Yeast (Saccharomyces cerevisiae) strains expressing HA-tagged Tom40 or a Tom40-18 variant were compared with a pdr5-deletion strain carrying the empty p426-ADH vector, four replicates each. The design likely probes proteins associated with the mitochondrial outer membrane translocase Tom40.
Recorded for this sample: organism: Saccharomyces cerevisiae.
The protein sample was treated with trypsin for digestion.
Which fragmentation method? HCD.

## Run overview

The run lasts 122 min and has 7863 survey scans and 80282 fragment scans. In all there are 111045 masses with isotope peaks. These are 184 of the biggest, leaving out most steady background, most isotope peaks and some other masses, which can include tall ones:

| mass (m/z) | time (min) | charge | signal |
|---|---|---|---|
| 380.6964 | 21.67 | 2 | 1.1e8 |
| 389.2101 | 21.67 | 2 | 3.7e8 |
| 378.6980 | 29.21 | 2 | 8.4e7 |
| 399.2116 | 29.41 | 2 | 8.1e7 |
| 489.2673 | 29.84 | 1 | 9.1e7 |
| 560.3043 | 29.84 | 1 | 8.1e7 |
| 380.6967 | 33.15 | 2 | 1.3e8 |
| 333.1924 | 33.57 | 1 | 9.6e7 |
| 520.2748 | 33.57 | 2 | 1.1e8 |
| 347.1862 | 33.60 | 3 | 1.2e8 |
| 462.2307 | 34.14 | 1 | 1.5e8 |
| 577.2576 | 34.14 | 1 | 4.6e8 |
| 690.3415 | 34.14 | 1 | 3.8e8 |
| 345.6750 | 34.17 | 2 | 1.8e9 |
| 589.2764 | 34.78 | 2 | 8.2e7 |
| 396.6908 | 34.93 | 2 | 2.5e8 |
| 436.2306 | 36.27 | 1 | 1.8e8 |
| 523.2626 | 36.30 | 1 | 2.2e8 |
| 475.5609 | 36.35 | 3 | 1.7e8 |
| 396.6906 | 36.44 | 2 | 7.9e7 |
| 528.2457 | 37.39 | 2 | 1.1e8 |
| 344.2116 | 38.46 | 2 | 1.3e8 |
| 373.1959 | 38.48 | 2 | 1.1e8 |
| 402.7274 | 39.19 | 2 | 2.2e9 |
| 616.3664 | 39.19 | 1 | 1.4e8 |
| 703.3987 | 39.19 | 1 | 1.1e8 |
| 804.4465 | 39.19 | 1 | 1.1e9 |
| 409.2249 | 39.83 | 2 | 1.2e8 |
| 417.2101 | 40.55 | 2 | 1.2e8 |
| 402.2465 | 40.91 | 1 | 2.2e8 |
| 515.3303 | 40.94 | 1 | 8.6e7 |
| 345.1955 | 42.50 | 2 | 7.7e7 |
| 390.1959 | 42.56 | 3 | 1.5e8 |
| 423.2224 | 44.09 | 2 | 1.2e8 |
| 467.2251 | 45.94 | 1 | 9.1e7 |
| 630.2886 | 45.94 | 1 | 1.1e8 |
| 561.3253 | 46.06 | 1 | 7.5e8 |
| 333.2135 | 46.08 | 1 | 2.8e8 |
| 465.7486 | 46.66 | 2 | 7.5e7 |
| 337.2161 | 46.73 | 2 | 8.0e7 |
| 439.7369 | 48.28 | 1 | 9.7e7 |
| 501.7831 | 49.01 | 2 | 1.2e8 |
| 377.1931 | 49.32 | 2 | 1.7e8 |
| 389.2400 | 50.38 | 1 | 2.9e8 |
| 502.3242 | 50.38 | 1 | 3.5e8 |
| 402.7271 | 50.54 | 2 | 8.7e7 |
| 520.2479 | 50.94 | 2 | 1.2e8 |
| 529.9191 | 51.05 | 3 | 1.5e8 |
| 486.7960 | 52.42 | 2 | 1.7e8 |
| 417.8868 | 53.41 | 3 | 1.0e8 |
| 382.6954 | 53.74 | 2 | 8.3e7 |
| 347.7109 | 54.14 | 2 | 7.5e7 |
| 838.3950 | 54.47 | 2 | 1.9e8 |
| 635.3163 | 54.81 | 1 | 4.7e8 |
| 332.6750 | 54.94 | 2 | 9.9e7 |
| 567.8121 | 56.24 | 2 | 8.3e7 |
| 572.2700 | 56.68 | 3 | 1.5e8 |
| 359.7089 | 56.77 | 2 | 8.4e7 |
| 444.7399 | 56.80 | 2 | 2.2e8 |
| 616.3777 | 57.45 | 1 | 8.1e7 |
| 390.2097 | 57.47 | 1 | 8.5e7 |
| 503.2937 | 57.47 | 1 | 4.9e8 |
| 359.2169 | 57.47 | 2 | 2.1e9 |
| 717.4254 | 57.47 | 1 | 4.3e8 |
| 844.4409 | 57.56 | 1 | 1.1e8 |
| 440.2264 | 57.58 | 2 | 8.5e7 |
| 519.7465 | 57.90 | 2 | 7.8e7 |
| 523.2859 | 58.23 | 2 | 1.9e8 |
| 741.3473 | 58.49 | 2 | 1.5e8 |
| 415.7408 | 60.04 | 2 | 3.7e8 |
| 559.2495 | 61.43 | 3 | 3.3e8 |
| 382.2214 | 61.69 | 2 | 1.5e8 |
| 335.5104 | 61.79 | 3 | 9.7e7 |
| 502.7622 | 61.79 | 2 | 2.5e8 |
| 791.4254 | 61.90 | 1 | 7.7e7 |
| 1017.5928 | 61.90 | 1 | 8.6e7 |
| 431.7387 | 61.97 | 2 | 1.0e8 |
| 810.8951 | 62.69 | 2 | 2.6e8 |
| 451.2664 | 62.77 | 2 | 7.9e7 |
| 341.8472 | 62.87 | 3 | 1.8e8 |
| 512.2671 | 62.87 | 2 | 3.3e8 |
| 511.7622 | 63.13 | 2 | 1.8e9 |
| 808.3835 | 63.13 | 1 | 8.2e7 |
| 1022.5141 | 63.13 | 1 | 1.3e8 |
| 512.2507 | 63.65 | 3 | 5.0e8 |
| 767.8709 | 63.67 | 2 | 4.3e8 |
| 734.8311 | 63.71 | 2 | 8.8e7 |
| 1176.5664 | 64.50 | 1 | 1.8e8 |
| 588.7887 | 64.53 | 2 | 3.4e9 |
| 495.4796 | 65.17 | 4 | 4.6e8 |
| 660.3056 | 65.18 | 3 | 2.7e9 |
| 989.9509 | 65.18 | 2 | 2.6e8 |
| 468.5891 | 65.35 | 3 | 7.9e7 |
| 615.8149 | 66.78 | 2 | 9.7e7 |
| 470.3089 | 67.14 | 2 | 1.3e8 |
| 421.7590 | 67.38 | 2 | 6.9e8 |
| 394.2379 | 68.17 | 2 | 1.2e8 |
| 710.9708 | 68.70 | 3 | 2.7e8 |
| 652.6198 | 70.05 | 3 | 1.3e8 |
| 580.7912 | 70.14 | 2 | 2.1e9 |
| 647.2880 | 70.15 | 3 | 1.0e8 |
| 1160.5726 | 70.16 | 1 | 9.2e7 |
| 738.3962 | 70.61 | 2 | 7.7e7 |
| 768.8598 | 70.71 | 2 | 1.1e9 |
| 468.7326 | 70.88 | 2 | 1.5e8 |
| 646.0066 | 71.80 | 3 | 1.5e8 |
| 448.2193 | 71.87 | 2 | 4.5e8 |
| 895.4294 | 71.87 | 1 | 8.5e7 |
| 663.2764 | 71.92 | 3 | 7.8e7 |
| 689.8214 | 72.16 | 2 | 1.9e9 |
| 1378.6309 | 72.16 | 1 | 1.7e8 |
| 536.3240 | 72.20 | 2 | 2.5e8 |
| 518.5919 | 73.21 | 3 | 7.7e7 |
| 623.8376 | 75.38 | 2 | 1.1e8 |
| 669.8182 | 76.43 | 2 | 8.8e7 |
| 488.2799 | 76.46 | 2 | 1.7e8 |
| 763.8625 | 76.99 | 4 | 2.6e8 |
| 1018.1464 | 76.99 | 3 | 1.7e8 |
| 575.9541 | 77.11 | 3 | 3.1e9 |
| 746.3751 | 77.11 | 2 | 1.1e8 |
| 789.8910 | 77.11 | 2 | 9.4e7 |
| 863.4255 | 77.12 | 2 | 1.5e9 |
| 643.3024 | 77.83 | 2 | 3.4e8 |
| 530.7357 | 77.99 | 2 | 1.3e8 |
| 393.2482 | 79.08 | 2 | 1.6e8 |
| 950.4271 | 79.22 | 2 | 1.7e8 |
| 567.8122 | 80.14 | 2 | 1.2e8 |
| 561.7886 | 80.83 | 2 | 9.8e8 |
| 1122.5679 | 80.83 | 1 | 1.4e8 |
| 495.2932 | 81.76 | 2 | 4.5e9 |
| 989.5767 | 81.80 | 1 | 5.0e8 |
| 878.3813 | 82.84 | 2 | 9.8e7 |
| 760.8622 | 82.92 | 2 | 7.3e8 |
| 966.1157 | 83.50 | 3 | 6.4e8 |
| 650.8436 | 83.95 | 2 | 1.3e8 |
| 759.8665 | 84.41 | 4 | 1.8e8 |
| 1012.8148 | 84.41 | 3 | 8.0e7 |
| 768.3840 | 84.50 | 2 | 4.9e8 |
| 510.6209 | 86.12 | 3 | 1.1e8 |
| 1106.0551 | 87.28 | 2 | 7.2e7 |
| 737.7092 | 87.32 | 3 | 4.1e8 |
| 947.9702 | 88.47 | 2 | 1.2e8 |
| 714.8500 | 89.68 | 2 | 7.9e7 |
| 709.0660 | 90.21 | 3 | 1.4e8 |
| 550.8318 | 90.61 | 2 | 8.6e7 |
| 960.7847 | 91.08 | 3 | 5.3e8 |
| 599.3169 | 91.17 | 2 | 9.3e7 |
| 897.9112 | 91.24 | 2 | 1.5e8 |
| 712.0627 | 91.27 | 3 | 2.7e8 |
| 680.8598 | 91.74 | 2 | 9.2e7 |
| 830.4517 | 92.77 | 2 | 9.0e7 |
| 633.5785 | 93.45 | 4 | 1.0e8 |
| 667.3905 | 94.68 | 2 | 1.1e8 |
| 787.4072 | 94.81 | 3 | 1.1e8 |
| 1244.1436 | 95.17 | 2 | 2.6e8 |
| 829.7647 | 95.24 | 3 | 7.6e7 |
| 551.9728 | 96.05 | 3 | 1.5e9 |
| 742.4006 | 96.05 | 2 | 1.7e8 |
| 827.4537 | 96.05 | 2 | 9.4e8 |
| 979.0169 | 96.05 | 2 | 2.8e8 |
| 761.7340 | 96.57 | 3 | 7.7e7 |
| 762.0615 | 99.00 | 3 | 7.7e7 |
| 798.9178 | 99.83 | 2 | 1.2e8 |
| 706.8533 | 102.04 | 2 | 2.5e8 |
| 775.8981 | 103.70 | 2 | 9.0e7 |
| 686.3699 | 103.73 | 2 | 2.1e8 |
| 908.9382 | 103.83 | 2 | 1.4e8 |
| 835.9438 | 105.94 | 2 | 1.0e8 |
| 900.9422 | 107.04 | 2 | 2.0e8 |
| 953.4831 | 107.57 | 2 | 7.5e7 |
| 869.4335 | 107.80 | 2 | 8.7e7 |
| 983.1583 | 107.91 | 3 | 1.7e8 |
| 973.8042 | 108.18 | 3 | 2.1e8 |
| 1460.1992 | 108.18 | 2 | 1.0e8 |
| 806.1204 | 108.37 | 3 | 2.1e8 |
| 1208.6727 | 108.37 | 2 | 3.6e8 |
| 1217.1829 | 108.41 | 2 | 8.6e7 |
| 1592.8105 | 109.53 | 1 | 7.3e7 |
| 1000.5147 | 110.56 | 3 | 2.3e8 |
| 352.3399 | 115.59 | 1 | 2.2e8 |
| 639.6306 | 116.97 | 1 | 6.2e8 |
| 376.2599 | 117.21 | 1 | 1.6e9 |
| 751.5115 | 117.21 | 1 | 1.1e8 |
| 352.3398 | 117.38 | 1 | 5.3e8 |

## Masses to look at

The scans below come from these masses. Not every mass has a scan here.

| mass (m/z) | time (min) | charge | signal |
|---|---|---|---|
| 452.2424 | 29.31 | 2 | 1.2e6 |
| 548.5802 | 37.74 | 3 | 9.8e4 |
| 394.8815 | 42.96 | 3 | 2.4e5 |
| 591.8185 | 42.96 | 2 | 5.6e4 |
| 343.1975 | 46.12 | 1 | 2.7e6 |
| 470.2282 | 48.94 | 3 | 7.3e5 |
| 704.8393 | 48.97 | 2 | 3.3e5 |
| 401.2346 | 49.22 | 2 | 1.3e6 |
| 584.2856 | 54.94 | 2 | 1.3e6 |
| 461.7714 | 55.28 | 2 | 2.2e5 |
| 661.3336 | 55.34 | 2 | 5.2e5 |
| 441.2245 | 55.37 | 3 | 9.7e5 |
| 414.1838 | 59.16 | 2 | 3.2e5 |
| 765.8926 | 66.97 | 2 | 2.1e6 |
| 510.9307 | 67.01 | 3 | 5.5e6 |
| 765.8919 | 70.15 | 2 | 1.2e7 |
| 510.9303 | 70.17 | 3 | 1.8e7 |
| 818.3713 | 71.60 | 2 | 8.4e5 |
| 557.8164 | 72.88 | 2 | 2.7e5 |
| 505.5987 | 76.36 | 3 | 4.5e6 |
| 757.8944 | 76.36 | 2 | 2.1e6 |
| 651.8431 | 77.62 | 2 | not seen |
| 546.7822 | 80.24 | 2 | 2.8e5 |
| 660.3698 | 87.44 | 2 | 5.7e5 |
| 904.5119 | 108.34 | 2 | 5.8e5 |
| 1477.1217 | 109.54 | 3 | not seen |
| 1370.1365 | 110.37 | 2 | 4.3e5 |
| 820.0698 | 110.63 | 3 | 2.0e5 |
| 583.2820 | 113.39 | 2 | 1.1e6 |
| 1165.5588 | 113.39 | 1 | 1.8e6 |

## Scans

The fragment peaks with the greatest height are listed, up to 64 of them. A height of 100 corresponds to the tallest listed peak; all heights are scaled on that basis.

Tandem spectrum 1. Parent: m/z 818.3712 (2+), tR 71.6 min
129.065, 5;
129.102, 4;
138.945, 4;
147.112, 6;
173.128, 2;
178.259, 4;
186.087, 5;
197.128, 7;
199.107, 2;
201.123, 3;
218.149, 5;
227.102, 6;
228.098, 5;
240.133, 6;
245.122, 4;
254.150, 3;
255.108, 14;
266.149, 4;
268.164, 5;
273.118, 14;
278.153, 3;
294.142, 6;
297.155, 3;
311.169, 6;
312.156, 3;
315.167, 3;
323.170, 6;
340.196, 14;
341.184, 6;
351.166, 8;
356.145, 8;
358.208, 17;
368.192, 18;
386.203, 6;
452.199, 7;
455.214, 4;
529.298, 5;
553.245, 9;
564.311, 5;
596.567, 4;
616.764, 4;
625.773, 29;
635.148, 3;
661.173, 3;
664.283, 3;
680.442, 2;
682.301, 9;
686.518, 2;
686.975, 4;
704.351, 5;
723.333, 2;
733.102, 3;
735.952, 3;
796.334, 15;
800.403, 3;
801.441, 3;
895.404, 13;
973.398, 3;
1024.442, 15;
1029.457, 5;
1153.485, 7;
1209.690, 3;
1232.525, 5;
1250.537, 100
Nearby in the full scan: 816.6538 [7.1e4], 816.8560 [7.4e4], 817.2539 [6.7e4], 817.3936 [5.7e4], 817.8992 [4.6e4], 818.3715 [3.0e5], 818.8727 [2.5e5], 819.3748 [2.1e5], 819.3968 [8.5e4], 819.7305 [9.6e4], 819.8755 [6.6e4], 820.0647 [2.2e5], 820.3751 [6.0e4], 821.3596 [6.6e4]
Top candidate: GAGSLPEEVNETC[+71.0371]MK (90%)
Fragment matches: 147.112: y1 | 278.153: y2 | 452.199: y3 | 553.245: y4 | 796.334: y6 | 895.404: y7 | 1024.442: y8 | 1153.485: y9 | 1250.537: y10 | 625.773: y10^2 | 129.065: b2 | 186.087: b3 | 273.118: b4 | 386.203: b5 | 129.102: y1-H2O | 664.283: y5-H2O | 1232.525: y10-H2O | 616.764: y10-H2O^2 | 255.108: b4-H2O | 368.192: b5-H2O | 723.333: b8-H2O | 245.122: a4 | 358.208: a5 | 173.128: int(SL-CO) | 199.107: int(PE-CO) | 201.123: int(SL) | 227.102: int(PE) | 356.145: int(PEE) | 455.214: int(PEEV)

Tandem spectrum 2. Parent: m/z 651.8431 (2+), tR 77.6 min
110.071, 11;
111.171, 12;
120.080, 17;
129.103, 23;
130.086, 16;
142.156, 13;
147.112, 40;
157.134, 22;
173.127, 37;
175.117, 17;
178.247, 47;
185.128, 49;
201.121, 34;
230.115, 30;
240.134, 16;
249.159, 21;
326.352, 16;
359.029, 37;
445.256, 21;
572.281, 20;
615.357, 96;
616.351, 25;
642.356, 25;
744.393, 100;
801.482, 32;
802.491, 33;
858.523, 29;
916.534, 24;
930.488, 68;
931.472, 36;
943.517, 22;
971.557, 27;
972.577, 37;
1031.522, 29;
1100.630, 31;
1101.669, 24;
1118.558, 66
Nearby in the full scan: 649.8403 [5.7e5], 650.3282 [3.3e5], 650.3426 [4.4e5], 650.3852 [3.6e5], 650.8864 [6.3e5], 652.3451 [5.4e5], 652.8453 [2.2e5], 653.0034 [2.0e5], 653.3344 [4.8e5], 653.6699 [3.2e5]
Top candidate: IASTWEGIQAAR (99%)
Fragment matches: 175.117: y1 | 445.256: y4 | 615.357: y6 | 744.393: y7 | 930.488: y8 | 1031.522: y9 | 1118.558: y10 | 185.128: b2 | 157.134: a2

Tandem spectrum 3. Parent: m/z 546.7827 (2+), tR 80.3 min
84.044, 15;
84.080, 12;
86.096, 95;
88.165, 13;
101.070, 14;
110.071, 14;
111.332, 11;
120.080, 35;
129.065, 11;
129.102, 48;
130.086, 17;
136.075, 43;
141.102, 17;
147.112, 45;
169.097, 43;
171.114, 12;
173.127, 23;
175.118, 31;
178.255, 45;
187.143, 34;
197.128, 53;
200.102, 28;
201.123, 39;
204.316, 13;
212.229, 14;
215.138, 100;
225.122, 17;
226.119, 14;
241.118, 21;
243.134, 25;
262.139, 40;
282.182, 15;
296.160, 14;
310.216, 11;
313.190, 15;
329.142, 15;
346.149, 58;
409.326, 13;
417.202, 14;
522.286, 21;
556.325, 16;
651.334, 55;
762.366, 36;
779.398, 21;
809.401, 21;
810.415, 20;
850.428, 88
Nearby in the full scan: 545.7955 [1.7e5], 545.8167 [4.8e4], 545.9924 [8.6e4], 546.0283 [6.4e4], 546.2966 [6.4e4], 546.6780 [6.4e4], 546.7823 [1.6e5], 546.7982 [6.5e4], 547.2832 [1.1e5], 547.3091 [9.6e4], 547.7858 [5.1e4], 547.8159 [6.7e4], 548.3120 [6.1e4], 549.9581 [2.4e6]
Top candidate: EIAQEFLDK (99%)
Fragment matches: 147.112: y1 | 262.139: y2 | 522.286: y4 | 651.334: y5 | 779.398: y6 | 850.428: y7 | 243.134: b2 | 129.102: y1-H2O | 130.086: y1-NH3 | 762.366: y6-NH3 | 417.202: y7-NH3^2 | 225.122: b2-H2O | 296.160: b3-H2O | 215.138: a2 | 200.102: int(AQ) | 329.142: int(AQE) | 84.044: Imm-E-H2O | 84.080: Imm-K-NH3 | 86.096: Imm-L/I | 101.070: Imm-Q | 120.080: Imm-F

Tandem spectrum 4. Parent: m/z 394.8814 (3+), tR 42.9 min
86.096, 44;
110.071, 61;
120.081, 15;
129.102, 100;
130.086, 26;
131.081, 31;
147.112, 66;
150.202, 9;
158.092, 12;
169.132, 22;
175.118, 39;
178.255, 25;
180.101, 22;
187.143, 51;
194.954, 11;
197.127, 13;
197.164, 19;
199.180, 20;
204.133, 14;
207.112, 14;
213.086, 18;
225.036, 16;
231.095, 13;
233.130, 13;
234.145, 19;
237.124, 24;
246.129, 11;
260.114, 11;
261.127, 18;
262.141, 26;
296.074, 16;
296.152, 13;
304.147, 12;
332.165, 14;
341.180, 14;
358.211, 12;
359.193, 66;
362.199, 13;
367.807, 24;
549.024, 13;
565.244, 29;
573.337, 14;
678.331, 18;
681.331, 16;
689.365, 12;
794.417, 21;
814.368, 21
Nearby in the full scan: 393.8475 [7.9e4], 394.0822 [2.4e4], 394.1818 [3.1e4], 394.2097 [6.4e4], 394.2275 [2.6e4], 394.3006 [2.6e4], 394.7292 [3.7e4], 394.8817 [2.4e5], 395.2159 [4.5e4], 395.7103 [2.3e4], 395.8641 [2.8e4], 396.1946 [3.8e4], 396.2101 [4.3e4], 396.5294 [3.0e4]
Top candidate: KIM[Oxidation]LANHPDK (99%)
Fragment matches: 147.112: y1 | 262.141: y2 | 359.193: y3 | 180.101: y3^2 | 681.331: y6 | 794.417: y7 | 573.337: b5 | 129.102: y1-H2O | 130.086: y1-NH3 | 341.180: y3-H2O | 332.165: y6-H2O^2 | 86.096: Imm-L/I | 110.071: Imm-H

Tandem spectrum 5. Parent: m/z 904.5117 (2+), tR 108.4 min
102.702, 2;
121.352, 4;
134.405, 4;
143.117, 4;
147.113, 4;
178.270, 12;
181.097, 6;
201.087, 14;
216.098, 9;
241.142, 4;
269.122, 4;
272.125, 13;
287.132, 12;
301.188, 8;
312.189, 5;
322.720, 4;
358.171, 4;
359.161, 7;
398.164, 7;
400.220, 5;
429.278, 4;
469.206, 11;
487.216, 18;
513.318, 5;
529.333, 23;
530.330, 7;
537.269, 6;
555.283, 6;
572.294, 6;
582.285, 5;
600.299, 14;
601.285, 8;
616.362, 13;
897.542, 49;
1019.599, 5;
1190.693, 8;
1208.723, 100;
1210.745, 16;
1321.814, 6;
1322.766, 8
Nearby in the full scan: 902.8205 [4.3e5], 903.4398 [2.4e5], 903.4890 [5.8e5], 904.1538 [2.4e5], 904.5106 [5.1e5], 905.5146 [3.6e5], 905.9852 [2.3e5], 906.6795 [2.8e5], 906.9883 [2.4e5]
Top candidate: AEASQIPTIPALSPLTAK (99%)
Fragment matches: 147.113: y1 | 529.333: y5 | 616.362: y6 | 897.542: y9 | 1208.723: y12 | 1321.814: y13 | 201.087: b2 | 272.125: b3 | 359.161: b4 | 487.216: b5 | 600.299: b6 | 301.188: y3-H2O | 469.206: b5-H2O | 582.285: b6-H2O | 216.098: int(SQ) | 400.220: int(ASQI)

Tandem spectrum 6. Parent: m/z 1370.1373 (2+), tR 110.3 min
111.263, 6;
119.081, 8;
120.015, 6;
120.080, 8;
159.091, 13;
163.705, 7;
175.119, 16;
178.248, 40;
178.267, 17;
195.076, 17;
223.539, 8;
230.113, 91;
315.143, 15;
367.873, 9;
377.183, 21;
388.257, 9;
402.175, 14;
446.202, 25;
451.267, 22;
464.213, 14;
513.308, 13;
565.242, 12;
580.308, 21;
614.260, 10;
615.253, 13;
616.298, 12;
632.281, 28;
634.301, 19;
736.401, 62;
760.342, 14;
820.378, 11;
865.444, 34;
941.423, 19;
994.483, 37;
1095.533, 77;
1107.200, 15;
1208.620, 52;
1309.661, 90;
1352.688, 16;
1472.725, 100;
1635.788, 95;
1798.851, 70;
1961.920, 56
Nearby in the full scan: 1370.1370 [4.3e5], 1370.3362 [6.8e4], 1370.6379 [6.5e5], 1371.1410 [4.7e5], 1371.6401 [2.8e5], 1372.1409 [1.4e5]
Top candidate: TQFSWQYYYYTLTEEGVEYLR (99%)
Fragment matches: 175.119: y1 | 451.267: y3 | 580.308: y4 | 736.401: y6 | 865.444: y7 | 994.483: y8 | 1095.533: y9 | 1208.620: y10 | 1309.661: y11 | 1472.725: y12 | 1635.788: y13 | 1798.851: y14 | 1961.920: y15 | 230.113: b2 | 377.183: b3 | 464.213: b4 | 941.423: b7 | 446.202: b4-H2O | 632.281: b5-H2O | 760.342: b6-H2O | 315.143: int(WQ) | 402.175: int(SWQ) | 565.242: int(SWQY) | 120.080: Imm-F | 159.091: Imm-W

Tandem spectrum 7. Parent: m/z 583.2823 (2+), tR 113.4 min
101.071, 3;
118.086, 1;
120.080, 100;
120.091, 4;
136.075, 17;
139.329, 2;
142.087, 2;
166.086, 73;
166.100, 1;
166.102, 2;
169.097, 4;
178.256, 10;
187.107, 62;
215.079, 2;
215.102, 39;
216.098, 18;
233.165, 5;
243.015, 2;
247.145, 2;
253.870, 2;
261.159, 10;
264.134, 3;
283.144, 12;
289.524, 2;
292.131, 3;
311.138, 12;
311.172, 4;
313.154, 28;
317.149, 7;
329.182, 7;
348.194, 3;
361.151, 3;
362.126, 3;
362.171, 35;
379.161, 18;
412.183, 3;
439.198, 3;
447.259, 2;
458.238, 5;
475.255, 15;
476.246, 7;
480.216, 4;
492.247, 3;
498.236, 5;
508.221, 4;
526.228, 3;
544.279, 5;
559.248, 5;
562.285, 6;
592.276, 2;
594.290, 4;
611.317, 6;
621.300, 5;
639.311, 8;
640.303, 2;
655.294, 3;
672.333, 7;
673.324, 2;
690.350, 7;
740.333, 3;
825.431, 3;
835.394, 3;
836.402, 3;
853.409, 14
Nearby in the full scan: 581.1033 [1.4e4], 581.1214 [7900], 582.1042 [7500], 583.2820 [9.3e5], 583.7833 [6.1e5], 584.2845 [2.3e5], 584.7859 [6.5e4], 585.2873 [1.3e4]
Top candidate: DVFLSQYFF (99%)
Fragment matches: 166.086: y1 | 313.154: y2 | 215.102: b2 | 362.171: b3 | 475.255: b4 | 562.285: b5 | 690.350: b6 | 853.409: b7 | 544.279: b5-H2O | 672.333: b6-H2O | 673.324: b6-NH3 | 835.394: b7-H2O | 187.107: a2 | 447.259: a4 | 216.098: int(SQ) | 233.165: int(FL-CO) | 247.145: int(VF) | 261.159: int(FL) | 264.134: int(QY-CO) | 283.144: int(YF-CO) | 292.131: int(QY) | 311.138: int(YF) | 311.172: int(LSQ-H2O) | 329.182: int(LSQ) | 348.194: int(FLS) | 361.151: int(SQY-H2O) | 379.161: int(SQY) | 439.198: int(QYF) | 492.247: int(LSQY) | 526.228: int(SQYF) | 101.071: Imm-Q | 120.080: Imm-F | 136.075: Imm-Y | 836.402: b7-H2O iso1

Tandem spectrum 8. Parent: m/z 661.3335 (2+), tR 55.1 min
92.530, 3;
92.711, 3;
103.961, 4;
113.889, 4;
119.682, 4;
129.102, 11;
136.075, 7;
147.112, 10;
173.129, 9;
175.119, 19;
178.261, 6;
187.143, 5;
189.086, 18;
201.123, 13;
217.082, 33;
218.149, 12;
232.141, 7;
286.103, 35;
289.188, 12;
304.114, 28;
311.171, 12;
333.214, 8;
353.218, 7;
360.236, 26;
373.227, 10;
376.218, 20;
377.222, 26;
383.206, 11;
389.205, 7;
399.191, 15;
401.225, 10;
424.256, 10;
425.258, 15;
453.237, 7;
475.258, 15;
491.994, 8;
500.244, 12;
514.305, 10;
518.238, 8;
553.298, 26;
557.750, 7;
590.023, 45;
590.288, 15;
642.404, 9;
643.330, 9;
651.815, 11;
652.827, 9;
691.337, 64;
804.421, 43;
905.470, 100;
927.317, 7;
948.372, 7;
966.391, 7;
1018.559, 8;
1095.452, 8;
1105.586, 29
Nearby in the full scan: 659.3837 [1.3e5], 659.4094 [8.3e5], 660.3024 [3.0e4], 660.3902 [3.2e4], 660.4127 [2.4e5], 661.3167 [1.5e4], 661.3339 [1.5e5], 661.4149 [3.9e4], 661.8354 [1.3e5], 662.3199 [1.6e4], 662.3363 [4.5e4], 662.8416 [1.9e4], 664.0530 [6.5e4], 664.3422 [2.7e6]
Top candidate: SESITITN[Deamidated]DKGR (99%)
Fragment matches: 175.119: y1 | 232.141: y2 | 360.236: y3 | 475.258: y4 | 590.288: y5 | 691.337: y6 | 804.421: y7 | 905.470: y8 | 453.237: y8^2 | 1018.559: y9 | 1105.586: y10 | 553.298: y10^2 | 217.082: b2 | 304.114: b3 | 286.103: b3-H2O | 399.191: b4-H2O | 189.086: a2 | 652.827: p-NH3^2 | 173.129: int(SI-CO) | 201.123: int(SI)

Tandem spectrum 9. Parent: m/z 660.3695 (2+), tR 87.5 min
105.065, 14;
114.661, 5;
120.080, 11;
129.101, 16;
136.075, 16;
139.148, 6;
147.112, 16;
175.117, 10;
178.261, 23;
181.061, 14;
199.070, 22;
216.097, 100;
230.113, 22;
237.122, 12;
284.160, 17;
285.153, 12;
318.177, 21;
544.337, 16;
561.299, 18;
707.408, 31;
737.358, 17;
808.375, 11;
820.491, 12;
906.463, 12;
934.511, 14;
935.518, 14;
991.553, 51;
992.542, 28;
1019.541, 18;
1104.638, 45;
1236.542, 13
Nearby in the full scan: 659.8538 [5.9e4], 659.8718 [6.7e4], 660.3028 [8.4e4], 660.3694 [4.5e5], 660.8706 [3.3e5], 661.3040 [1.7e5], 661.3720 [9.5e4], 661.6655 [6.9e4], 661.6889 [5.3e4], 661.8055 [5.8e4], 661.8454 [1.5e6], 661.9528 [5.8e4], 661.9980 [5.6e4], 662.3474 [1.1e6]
Top candidate: SQIGNIYLLNGK (99%)
Fragment matches: 147.112: y1 | 318.177: y3 | 544.337: y5 | 707.408: y6 | 820.491: y7 | 991.553: y9 | 1104.638: y10 | 216.097: b2 | 129.101: y1-H2O | 199.070: b2-NH3 | 285.153: int(IGN) | 136.075: Imm-Y

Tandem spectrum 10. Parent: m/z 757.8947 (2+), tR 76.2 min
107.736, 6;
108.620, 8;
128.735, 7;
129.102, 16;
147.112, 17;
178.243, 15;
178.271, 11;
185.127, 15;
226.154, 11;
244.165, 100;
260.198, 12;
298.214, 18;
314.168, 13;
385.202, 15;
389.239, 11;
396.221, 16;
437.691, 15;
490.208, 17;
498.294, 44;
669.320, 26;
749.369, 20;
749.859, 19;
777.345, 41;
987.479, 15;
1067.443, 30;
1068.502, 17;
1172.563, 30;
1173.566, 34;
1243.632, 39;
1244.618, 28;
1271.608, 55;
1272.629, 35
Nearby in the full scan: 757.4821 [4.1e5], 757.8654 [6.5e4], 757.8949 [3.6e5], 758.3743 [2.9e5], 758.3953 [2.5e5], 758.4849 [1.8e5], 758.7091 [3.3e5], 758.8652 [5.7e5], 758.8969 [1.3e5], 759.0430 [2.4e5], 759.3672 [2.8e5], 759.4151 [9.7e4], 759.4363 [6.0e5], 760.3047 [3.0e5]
Top candidate: RSMDGMVPIANVPK (99%)
Fragment matches: 147.112: y1 | 244.165: y2 | 490.208: b4 | 777.345: b7 | 437.691: b8^2 | 987.479: b9 | 1172.563: b11 | 1271.608: b12 | 129.102: y1-H2O | 226.154: y2-H2O | 1243.632: a12 | 749.369: p-NH3^2 | 185.127: int(IA) | 396.221: int(PIAN) | 1173.566: b11 iso1

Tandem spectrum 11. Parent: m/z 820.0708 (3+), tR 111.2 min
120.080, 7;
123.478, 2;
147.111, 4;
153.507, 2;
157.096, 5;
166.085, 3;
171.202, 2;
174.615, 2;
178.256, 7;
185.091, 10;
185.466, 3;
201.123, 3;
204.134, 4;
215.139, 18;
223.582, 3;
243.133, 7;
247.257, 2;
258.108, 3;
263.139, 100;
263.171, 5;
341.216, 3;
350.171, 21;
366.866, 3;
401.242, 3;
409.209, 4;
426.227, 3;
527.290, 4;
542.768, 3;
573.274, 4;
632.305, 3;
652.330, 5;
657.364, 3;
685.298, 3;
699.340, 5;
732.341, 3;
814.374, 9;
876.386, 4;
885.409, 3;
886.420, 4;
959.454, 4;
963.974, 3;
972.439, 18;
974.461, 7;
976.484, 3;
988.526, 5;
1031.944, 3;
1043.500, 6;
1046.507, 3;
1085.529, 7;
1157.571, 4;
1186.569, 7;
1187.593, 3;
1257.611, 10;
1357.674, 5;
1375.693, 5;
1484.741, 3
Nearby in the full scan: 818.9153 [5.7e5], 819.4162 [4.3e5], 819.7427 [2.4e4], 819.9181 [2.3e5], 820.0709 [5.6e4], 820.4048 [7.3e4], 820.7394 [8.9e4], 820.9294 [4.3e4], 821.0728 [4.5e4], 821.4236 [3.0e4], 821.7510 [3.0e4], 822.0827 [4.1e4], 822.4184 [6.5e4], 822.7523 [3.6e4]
Top candidate: no reliable match

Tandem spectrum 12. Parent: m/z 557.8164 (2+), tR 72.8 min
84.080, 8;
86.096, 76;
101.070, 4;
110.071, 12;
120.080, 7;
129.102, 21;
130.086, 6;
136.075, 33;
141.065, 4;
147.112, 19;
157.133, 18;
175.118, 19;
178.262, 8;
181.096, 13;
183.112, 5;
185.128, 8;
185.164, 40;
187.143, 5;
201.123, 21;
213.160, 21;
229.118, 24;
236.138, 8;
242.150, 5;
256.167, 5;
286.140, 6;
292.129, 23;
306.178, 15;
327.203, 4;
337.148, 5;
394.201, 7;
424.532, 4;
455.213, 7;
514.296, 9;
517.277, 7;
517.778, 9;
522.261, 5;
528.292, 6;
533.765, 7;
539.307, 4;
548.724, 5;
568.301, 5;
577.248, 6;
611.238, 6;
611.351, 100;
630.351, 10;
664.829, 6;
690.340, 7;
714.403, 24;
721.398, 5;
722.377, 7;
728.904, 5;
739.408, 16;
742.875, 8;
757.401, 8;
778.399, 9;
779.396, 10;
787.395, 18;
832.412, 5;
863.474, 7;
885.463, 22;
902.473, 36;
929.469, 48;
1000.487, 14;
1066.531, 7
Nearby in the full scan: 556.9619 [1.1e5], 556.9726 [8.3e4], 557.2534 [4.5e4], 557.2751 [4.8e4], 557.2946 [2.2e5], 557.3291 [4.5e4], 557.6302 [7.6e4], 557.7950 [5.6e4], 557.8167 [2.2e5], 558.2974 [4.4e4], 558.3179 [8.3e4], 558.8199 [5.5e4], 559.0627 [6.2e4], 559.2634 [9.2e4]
Top candidate: LVYQPPIER (90%)
Fragment matches: 175.118: y1 | 514.296: y4 | 611.351: y5 | 306.178: y5^2 | 739.408: y6 | 902.473: y7 | 213.160: b2 | 721.398: y6-H2O | 722.377: y6-NH3 | 185.164: a2 | 292.129: int(YQ) | 86.096: Imm-L/I | 101.070: Imm-Q | 136.075: Imm-Y

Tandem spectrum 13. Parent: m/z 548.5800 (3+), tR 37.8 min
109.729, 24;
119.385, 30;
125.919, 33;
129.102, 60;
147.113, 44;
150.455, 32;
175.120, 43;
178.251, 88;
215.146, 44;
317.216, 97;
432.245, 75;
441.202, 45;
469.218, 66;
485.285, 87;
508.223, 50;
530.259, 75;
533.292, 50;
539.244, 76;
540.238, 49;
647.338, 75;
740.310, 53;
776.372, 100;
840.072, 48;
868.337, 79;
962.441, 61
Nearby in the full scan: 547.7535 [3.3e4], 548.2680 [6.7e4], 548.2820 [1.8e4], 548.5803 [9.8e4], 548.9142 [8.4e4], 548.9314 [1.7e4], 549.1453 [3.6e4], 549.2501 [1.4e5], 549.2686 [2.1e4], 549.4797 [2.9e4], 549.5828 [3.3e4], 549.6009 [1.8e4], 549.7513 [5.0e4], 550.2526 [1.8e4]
Top candidate: GQHGQSSGEENTN[Deamidated]GLK (98%)
Fragment matches: 147.113: y1 | 317.216: y3 | 432.245: y4 | 533.292: y5 | 647.338: y6 | 776.372: y7 | 962.441: y9 | 441.202: y13^3 | 508.223: b5 | 129.102: y1-H2O | 740.310: b15-H2O^2

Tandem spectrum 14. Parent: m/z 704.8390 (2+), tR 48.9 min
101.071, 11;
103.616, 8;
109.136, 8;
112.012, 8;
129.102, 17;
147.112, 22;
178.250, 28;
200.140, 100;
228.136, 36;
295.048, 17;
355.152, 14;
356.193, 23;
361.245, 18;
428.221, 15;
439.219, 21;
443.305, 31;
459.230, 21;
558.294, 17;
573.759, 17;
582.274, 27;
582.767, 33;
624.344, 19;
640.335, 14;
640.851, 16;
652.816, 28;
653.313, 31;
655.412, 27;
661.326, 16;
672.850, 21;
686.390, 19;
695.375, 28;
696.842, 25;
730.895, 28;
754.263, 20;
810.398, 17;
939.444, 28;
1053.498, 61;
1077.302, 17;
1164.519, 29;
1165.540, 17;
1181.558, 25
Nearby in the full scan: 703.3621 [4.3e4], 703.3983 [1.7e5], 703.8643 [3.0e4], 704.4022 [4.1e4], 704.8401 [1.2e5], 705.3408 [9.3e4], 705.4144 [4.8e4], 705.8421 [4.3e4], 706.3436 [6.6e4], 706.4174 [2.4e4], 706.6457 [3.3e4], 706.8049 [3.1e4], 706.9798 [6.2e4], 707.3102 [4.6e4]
Top candidate: NLQNEDAGKYEK (99%)
Fragment matches: 147.112: y1 | 439.219: y3 | 624.344: y5 | 695.375: y6 | 810.398: y7 | 939.444: y8 | 1053.498: y9 | 1181.558: y10 | 228.136: b2 | 356.193: b3 | 129.102: y1-H2O | 1164.519: y10-NH3 | 582.274: y10-H2O^2 | 582.767: y10-NH3^2 | 200.140: a2 | 101.071: Imm-Q

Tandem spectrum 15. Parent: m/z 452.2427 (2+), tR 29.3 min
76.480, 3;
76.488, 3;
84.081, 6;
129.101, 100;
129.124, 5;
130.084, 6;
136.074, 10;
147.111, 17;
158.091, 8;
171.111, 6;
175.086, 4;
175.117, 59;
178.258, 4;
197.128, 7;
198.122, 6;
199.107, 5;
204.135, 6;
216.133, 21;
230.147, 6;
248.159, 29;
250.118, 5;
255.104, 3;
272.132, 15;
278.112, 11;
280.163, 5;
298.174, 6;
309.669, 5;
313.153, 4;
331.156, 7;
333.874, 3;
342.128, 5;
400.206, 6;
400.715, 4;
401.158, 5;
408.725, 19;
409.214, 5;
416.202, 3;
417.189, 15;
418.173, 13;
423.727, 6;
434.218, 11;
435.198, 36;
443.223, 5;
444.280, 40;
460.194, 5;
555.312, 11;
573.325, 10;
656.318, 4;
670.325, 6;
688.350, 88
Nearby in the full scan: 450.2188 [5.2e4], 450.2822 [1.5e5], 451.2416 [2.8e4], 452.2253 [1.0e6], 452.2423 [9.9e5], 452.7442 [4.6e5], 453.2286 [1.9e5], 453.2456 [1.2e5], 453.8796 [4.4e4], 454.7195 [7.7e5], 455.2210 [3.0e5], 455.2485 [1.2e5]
Top candidate: SKDEPVTK (99%)
Fragment matches: 147.111: y1 | 248.159: y2 | 444.280: y4 | 573.325: y5 | 688.350: y6 | 408.725: y7^2 | 216.133: b2 | 331.156: b3 | 460.194: b4 | 656.318: b6 | 129.101: y1-H2O | 130.084: y1-NH3 | 230.147: y2-H2O | 555.312: y5-H2O | 670.325: y6-H2O | 400.206: y7-NH3^2 | 198.122: b2-H2O | 199.107: b2-NH3 | 313.153: b3-H2O | 197.128: int(PV) | 280.163: int(PVT-H2O) | 298.174: int(PVT) | 342.128: int(DEP) | 84.081: Imm-K-NH3

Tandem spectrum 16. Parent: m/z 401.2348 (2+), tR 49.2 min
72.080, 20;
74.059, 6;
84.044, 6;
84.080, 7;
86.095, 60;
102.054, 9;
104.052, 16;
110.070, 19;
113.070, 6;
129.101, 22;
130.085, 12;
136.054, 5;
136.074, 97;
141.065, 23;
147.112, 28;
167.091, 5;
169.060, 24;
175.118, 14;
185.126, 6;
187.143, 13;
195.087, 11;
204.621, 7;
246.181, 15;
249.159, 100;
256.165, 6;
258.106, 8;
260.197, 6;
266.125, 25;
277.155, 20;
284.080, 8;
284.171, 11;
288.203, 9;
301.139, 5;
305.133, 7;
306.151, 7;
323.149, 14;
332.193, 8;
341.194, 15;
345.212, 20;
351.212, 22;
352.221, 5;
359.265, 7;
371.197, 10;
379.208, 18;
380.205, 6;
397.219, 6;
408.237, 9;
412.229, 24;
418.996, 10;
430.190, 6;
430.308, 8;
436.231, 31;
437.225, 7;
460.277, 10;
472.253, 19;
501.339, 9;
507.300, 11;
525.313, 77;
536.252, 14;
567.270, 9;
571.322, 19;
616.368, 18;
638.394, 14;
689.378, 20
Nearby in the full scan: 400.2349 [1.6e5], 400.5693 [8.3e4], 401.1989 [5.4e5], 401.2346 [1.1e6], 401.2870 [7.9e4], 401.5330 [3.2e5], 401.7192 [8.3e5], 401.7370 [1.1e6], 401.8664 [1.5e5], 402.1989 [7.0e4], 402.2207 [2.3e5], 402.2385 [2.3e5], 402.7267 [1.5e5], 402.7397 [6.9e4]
Top candidate: YIIAGHK (99%)
Fragment matches: 147.112: y1 | 284.171: y2 | 341.194: y3 | 412.229: y4 | 525.313: y5 | 638.394: y6 | 277.155: b2 | 129.101: y1-H2O | 130.085: y1-NH3 | 249.159: a2 | 167.091: int(GH-CO) | 185.126: int(IA) | 195.087: int(GH) | 266.125: int(AGH) | 379.208: int(IAGH) | 84.080: Imm-K-NH3 | 86.095: Imm-L/I | 110.070: Imm-H | 136.074: Imm-Y

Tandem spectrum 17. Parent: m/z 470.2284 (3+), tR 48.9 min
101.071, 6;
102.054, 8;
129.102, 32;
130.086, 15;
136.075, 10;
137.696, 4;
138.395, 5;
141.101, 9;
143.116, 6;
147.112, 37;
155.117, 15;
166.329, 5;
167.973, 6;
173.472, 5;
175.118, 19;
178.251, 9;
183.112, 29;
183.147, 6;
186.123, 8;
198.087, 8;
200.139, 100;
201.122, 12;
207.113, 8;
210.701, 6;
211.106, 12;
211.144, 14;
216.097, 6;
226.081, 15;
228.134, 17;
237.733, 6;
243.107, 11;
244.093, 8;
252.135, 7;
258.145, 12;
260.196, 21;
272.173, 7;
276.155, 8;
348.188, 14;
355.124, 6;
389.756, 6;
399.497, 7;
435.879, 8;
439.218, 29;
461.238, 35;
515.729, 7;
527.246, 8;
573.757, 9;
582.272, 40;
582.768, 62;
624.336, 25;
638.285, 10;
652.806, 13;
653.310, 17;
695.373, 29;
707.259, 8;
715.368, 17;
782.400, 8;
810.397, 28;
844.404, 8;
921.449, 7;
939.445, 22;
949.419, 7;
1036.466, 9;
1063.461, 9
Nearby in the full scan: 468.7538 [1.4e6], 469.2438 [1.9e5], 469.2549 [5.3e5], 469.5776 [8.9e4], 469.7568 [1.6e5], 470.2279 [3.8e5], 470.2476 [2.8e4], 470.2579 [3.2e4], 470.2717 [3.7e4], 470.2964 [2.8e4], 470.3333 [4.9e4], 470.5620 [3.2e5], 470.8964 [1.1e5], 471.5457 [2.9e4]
Same neutral mass as scan 14, in a different charge state and at about the same time. Shared peaks include scan 14's b2, y1, y3, y5, y6, y7 and y8.
Top candidate: NLQNEDAGKYEK (99%)
Fragment matches: 147.112: y1 | 276.155: y2 | 439.218: y3 | 624.336: y5 | 695.373: y6 | 348.188: y6^2 | 810.397: y7 | 939.445: y8 | 527.246: y9^2 | 228.134: b2 | 129.102: y1-H2O | 130.086: y1-NH3 | 258.145: y2-H2O | 1036.466: y9-NH3 | 582.272: y10-H2O^2 | 582.768: y10-NH3^2 | 211.106: b2-NH3 | 200.139: a2 | 186.123: int(GK) | 216.097: int(NE-CO) | 226.081: int(NE-H2O) | 243.107: int(QN) | 244.093: int(NE) | 101.071: Imm-Q | 102.054: Imm-E | 136.075: Imm-Y

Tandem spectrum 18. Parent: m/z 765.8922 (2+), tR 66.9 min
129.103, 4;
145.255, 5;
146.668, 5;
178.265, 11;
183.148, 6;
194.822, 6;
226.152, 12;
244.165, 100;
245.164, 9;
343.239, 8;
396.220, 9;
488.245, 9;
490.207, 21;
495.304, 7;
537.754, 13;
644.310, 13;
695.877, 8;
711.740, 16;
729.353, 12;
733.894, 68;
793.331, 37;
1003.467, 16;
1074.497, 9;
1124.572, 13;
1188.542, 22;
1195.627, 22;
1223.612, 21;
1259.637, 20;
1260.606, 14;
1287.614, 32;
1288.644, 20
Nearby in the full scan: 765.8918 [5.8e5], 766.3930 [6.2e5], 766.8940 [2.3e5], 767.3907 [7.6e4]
Compared with scan 10, the neutral mass is about 16.00 Da heavier. Shared peaks include scan 10's b4 and y2. Moved by the same mass: scan 10's b7 to 793.331, b9 to 1003.467, b11 to 1188.542, b12 to 1287.614.
Top candidate: RSMDGM[Oxidation]VPIANVPK (85%)
Fragment matches: 244.165: y2 | 490.207: b4 | 793.331: b7 | 1003.467: b9 | 1074.497: b10 | 537.754: b10^2 | 1188.542: b11 | 1287.614: b12 | 644.310: b12^2 | 129.103: y1-H2O | 1223.612: b12-CH4SO | 733.894: p-CH4SO^2 | 396.220: int(PIAN)

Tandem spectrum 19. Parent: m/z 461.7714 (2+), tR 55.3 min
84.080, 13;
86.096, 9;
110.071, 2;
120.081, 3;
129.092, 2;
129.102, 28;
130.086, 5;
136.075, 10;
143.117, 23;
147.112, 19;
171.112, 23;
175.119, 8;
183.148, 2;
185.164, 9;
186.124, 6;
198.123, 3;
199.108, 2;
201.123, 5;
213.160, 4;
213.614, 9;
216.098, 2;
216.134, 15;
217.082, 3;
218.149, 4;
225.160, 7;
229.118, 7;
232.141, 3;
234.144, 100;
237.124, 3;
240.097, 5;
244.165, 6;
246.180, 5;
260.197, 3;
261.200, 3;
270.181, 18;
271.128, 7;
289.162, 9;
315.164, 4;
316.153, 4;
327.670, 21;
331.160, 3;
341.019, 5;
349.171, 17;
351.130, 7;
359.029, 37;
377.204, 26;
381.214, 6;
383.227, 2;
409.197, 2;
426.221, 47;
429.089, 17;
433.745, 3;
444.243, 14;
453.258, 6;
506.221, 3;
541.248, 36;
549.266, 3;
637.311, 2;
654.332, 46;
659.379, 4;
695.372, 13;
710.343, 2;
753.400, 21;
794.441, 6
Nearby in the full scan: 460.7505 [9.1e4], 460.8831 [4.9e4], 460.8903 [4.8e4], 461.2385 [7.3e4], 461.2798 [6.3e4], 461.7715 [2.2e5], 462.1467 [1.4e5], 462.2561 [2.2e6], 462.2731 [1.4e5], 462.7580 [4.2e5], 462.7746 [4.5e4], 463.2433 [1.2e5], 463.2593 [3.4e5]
Top candidate: KVTNVFSK (99%)
Fragment matches: 147.112: y1 | 234.144: y2 | 381.214: y3 | 695.372: y6 | 794.441: y7 | 129.102: y1-H2O | 130.086: y1-NH3 | 216.134: y2-H2O | 453.258: p-NH3^2 | 315.164: int(VTN) | 84.080: Imm-K-NH3 | 120.081: Imm-F
Apparently also in the isolation window: GLVLDHGGR, charge 2, m/z 462.26; its peaks: 171.112: b2 | 175.119: y1 | 232.141: y2 | 270.181: b3 | 289.162: y3 | 426.221: y4 | 541.248: y5 | 654.332: y6 | 753.400: y7

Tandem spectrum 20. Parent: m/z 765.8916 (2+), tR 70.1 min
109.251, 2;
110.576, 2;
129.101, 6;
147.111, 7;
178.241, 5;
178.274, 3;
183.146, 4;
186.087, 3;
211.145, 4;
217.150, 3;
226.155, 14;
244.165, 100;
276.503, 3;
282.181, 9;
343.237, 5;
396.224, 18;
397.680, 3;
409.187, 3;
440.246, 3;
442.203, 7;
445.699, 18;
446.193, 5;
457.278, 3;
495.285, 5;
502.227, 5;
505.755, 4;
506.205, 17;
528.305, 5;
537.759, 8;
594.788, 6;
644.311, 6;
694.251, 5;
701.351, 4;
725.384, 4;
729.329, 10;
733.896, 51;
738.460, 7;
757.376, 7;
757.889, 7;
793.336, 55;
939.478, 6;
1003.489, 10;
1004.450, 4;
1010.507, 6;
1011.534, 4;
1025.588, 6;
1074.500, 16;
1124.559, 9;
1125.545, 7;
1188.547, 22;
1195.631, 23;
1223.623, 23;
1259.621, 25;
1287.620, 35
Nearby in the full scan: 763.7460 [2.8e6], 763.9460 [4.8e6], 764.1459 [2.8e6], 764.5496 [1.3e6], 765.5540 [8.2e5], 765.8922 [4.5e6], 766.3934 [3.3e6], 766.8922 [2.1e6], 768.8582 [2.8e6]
The same precursor as scan 18, but 3 min later. A modification may sit on another residue here, which would move the fragments between the two sites. Shared peaks include scan 18's b7, b9, b10, b10^2, b11, b12, b12^2 and y2.
Top candidate: RSM[Oxidation]DGMVPIANVPK (99%)
Fragment matches: 147.111: y1 | 244.165: y2 | 343.237: y3 | 457.278: y4 | 528.305: y5 | 738.460: y7 | 1025.588: y10 | 506.205: b4 | 793.336: b7 | 445.699: b8^2 | 1003.489: b9 | 1074.500: b10 | 537.759: b10^2 | 1188.547: b11 | 594.788: b11^2 | 1287.620: b12 | 644.311: b12^2 | 129.101: y1-H2O | 226.155: y2-H2O | 440.246: y4-NH3 | 442.203: b4-CH4SO | 939.478: b9-CH4SO | 1010.507: b10-CH4SO | 1124.559: b11-CH4SO | 1223.623: b12-CH4SO | 1259.621: a12 | 733.896: p-CH4SO^2 | 757.376: p-NH3^2 | 186.087: int(AN) | 211.145: int(PI) | 282.181: int(PIA) | 396.224: int(PIAN)

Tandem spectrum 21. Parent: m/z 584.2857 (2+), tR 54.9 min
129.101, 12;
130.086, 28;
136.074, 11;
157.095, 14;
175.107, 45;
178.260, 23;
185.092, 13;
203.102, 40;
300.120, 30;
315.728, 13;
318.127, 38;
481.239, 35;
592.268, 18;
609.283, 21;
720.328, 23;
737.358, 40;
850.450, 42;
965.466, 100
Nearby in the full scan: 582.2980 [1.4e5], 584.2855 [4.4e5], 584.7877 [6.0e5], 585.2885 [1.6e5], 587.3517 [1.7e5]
Top candidate: TTDLQQYGNK (90%)
Fragment matches: 481.239: y4 | 737.358: y6 | 850.450: y7 | 965.466: y8 | 203.102: b2 | 318.127: b3 | 129.101: y1-H2O | 130.086: y1-NH3 | 592.268: y5-NH3 | 720.328: y6-NH3 | 185.092: b2-H2O | 300.120: b3-H2O | 175.107: a2 | 136.074: Imm-Y

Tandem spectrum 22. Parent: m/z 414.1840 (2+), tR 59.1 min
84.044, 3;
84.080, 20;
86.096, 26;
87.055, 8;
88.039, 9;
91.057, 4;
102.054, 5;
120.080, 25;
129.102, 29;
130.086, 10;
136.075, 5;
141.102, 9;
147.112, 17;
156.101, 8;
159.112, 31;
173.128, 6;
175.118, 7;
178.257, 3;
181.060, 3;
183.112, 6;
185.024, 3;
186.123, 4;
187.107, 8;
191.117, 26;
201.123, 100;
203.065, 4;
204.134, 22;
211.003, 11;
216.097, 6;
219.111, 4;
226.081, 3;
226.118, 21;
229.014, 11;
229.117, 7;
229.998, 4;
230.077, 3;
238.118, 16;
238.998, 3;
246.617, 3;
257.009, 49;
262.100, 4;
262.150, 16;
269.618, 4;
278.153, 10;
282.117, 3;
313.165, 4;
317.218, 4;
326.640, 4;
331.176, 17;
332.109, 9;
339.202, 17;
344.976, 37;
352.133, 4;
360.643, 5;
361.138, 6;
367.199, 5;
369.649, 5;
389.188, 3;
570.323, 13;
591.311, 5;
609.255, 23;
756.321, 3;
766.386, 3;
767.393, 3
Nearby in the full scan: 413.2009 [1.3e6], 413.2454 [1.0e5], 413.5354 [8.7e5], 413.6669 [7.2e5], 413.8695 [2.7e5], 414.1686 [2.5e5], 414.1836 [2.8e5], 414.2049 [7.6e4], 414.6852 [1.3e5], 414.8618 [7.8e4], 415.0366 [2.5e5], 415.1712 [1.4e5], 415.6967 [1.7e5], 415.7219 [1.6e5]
Top candidate: AFSDEMK (90%)
Fragment matches: 147.112: y1 | 278.153: y2 | 609.255: y5 | 756.321: y6 | 219.111: b2 | 129.102: y1-H2O | 130.086: y1-NH3 | 389.188: y3-H2O | 191.117: a2 | 84.044: Imm-E-H2O | 84.080: Imm-K-NH3 | 88.039: Imm-D | 102.054: Imm-E | 120.080: Imm-F

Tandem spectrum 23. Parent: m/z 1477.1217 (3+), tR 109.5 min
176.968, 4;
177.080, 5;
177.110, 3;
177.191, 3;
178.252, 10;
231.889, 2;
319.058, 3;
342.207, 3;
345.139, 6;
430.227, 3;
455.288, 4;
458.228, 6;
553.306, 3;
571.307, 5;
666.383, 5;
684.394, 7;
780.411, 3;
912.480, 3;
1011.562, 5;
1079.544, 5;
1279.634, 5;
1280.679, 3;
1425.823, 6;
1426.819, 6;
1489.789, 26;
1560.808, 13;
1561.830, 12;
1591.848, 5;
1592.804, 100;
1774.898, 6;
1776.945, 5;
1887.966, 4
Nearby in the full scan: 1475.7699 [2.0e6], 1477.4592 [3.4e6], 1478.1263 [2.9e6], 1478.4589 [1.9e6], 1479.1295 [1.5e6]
Top candidate: not identified

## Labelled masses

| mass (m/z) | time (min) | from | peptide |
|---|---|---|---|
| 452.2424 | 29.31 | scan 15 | SKDEPVTK |
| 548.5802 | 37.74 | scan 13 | GQHGQSSGEENTN[Deamidated]GLK |
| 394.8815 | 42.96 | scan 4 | KIM[Oxidation]LANHPDK |
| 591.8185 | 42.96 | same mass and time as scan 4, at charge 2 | KIM[Oxidation]LANHPDK |
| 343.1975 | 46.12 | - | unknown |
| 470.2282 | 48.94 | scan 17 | NLQNEDAGKYEK |
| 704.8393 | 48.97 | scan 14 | NLQNEDAGKYEK |
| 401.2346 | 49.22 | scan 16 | YIIAGHK |
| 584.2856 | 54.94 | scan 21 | TTDLQQYGNK |
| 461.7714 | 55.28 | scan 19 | KVTNVFSK |
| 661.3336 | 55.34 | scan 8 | SESITITN[Deamidated]DKGR |
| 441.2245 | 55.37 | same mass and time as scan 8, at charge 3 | SESITITN[Deamidated]DKGR |
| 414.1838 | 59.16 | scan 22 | AFSDEMK |
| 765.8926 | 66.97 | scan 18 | RSMDGM[Oxidation]VPIANVPK |
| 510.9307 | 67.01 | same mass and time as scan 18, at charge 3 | RSMDGM[Oxidation]VPIANVPK |
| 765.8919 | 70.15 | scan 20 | RSM[Oxidation]DGMVPIANVPK |
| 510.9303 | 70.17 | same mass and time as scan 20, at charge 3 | RSM[Oxidation]DGMVPIANVPK |
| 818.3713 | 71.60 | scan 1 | GAGSLPEEVNETC[+71.0371]MK |
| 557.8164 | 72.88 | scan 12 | LVYQPPIER |
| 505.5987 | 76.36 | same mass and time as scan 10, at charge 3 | RSMDGMVPIANVPK |
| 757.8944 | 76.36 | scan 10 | RSMDGMVPIANVPK |
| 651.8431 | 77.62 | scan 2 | IASTWEGIQAAR |
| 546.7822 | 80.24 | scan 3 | EIAQEFLDK |
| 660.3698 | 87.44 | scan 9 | SQIGNIYLLNGK |
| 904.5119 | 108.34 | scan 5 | AEASQIPTIPALSPLTAK |
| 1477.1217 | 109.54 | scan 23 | unknown |
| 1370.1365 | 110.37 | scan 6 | TQFSWQYYYYTLTEEGVEYLR |
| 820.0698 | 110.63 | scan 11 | unknown |
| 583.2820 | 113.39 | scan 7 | DVFLSQYFF |
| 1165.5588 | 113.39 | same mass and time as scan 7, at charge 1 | DVFLSQYFF |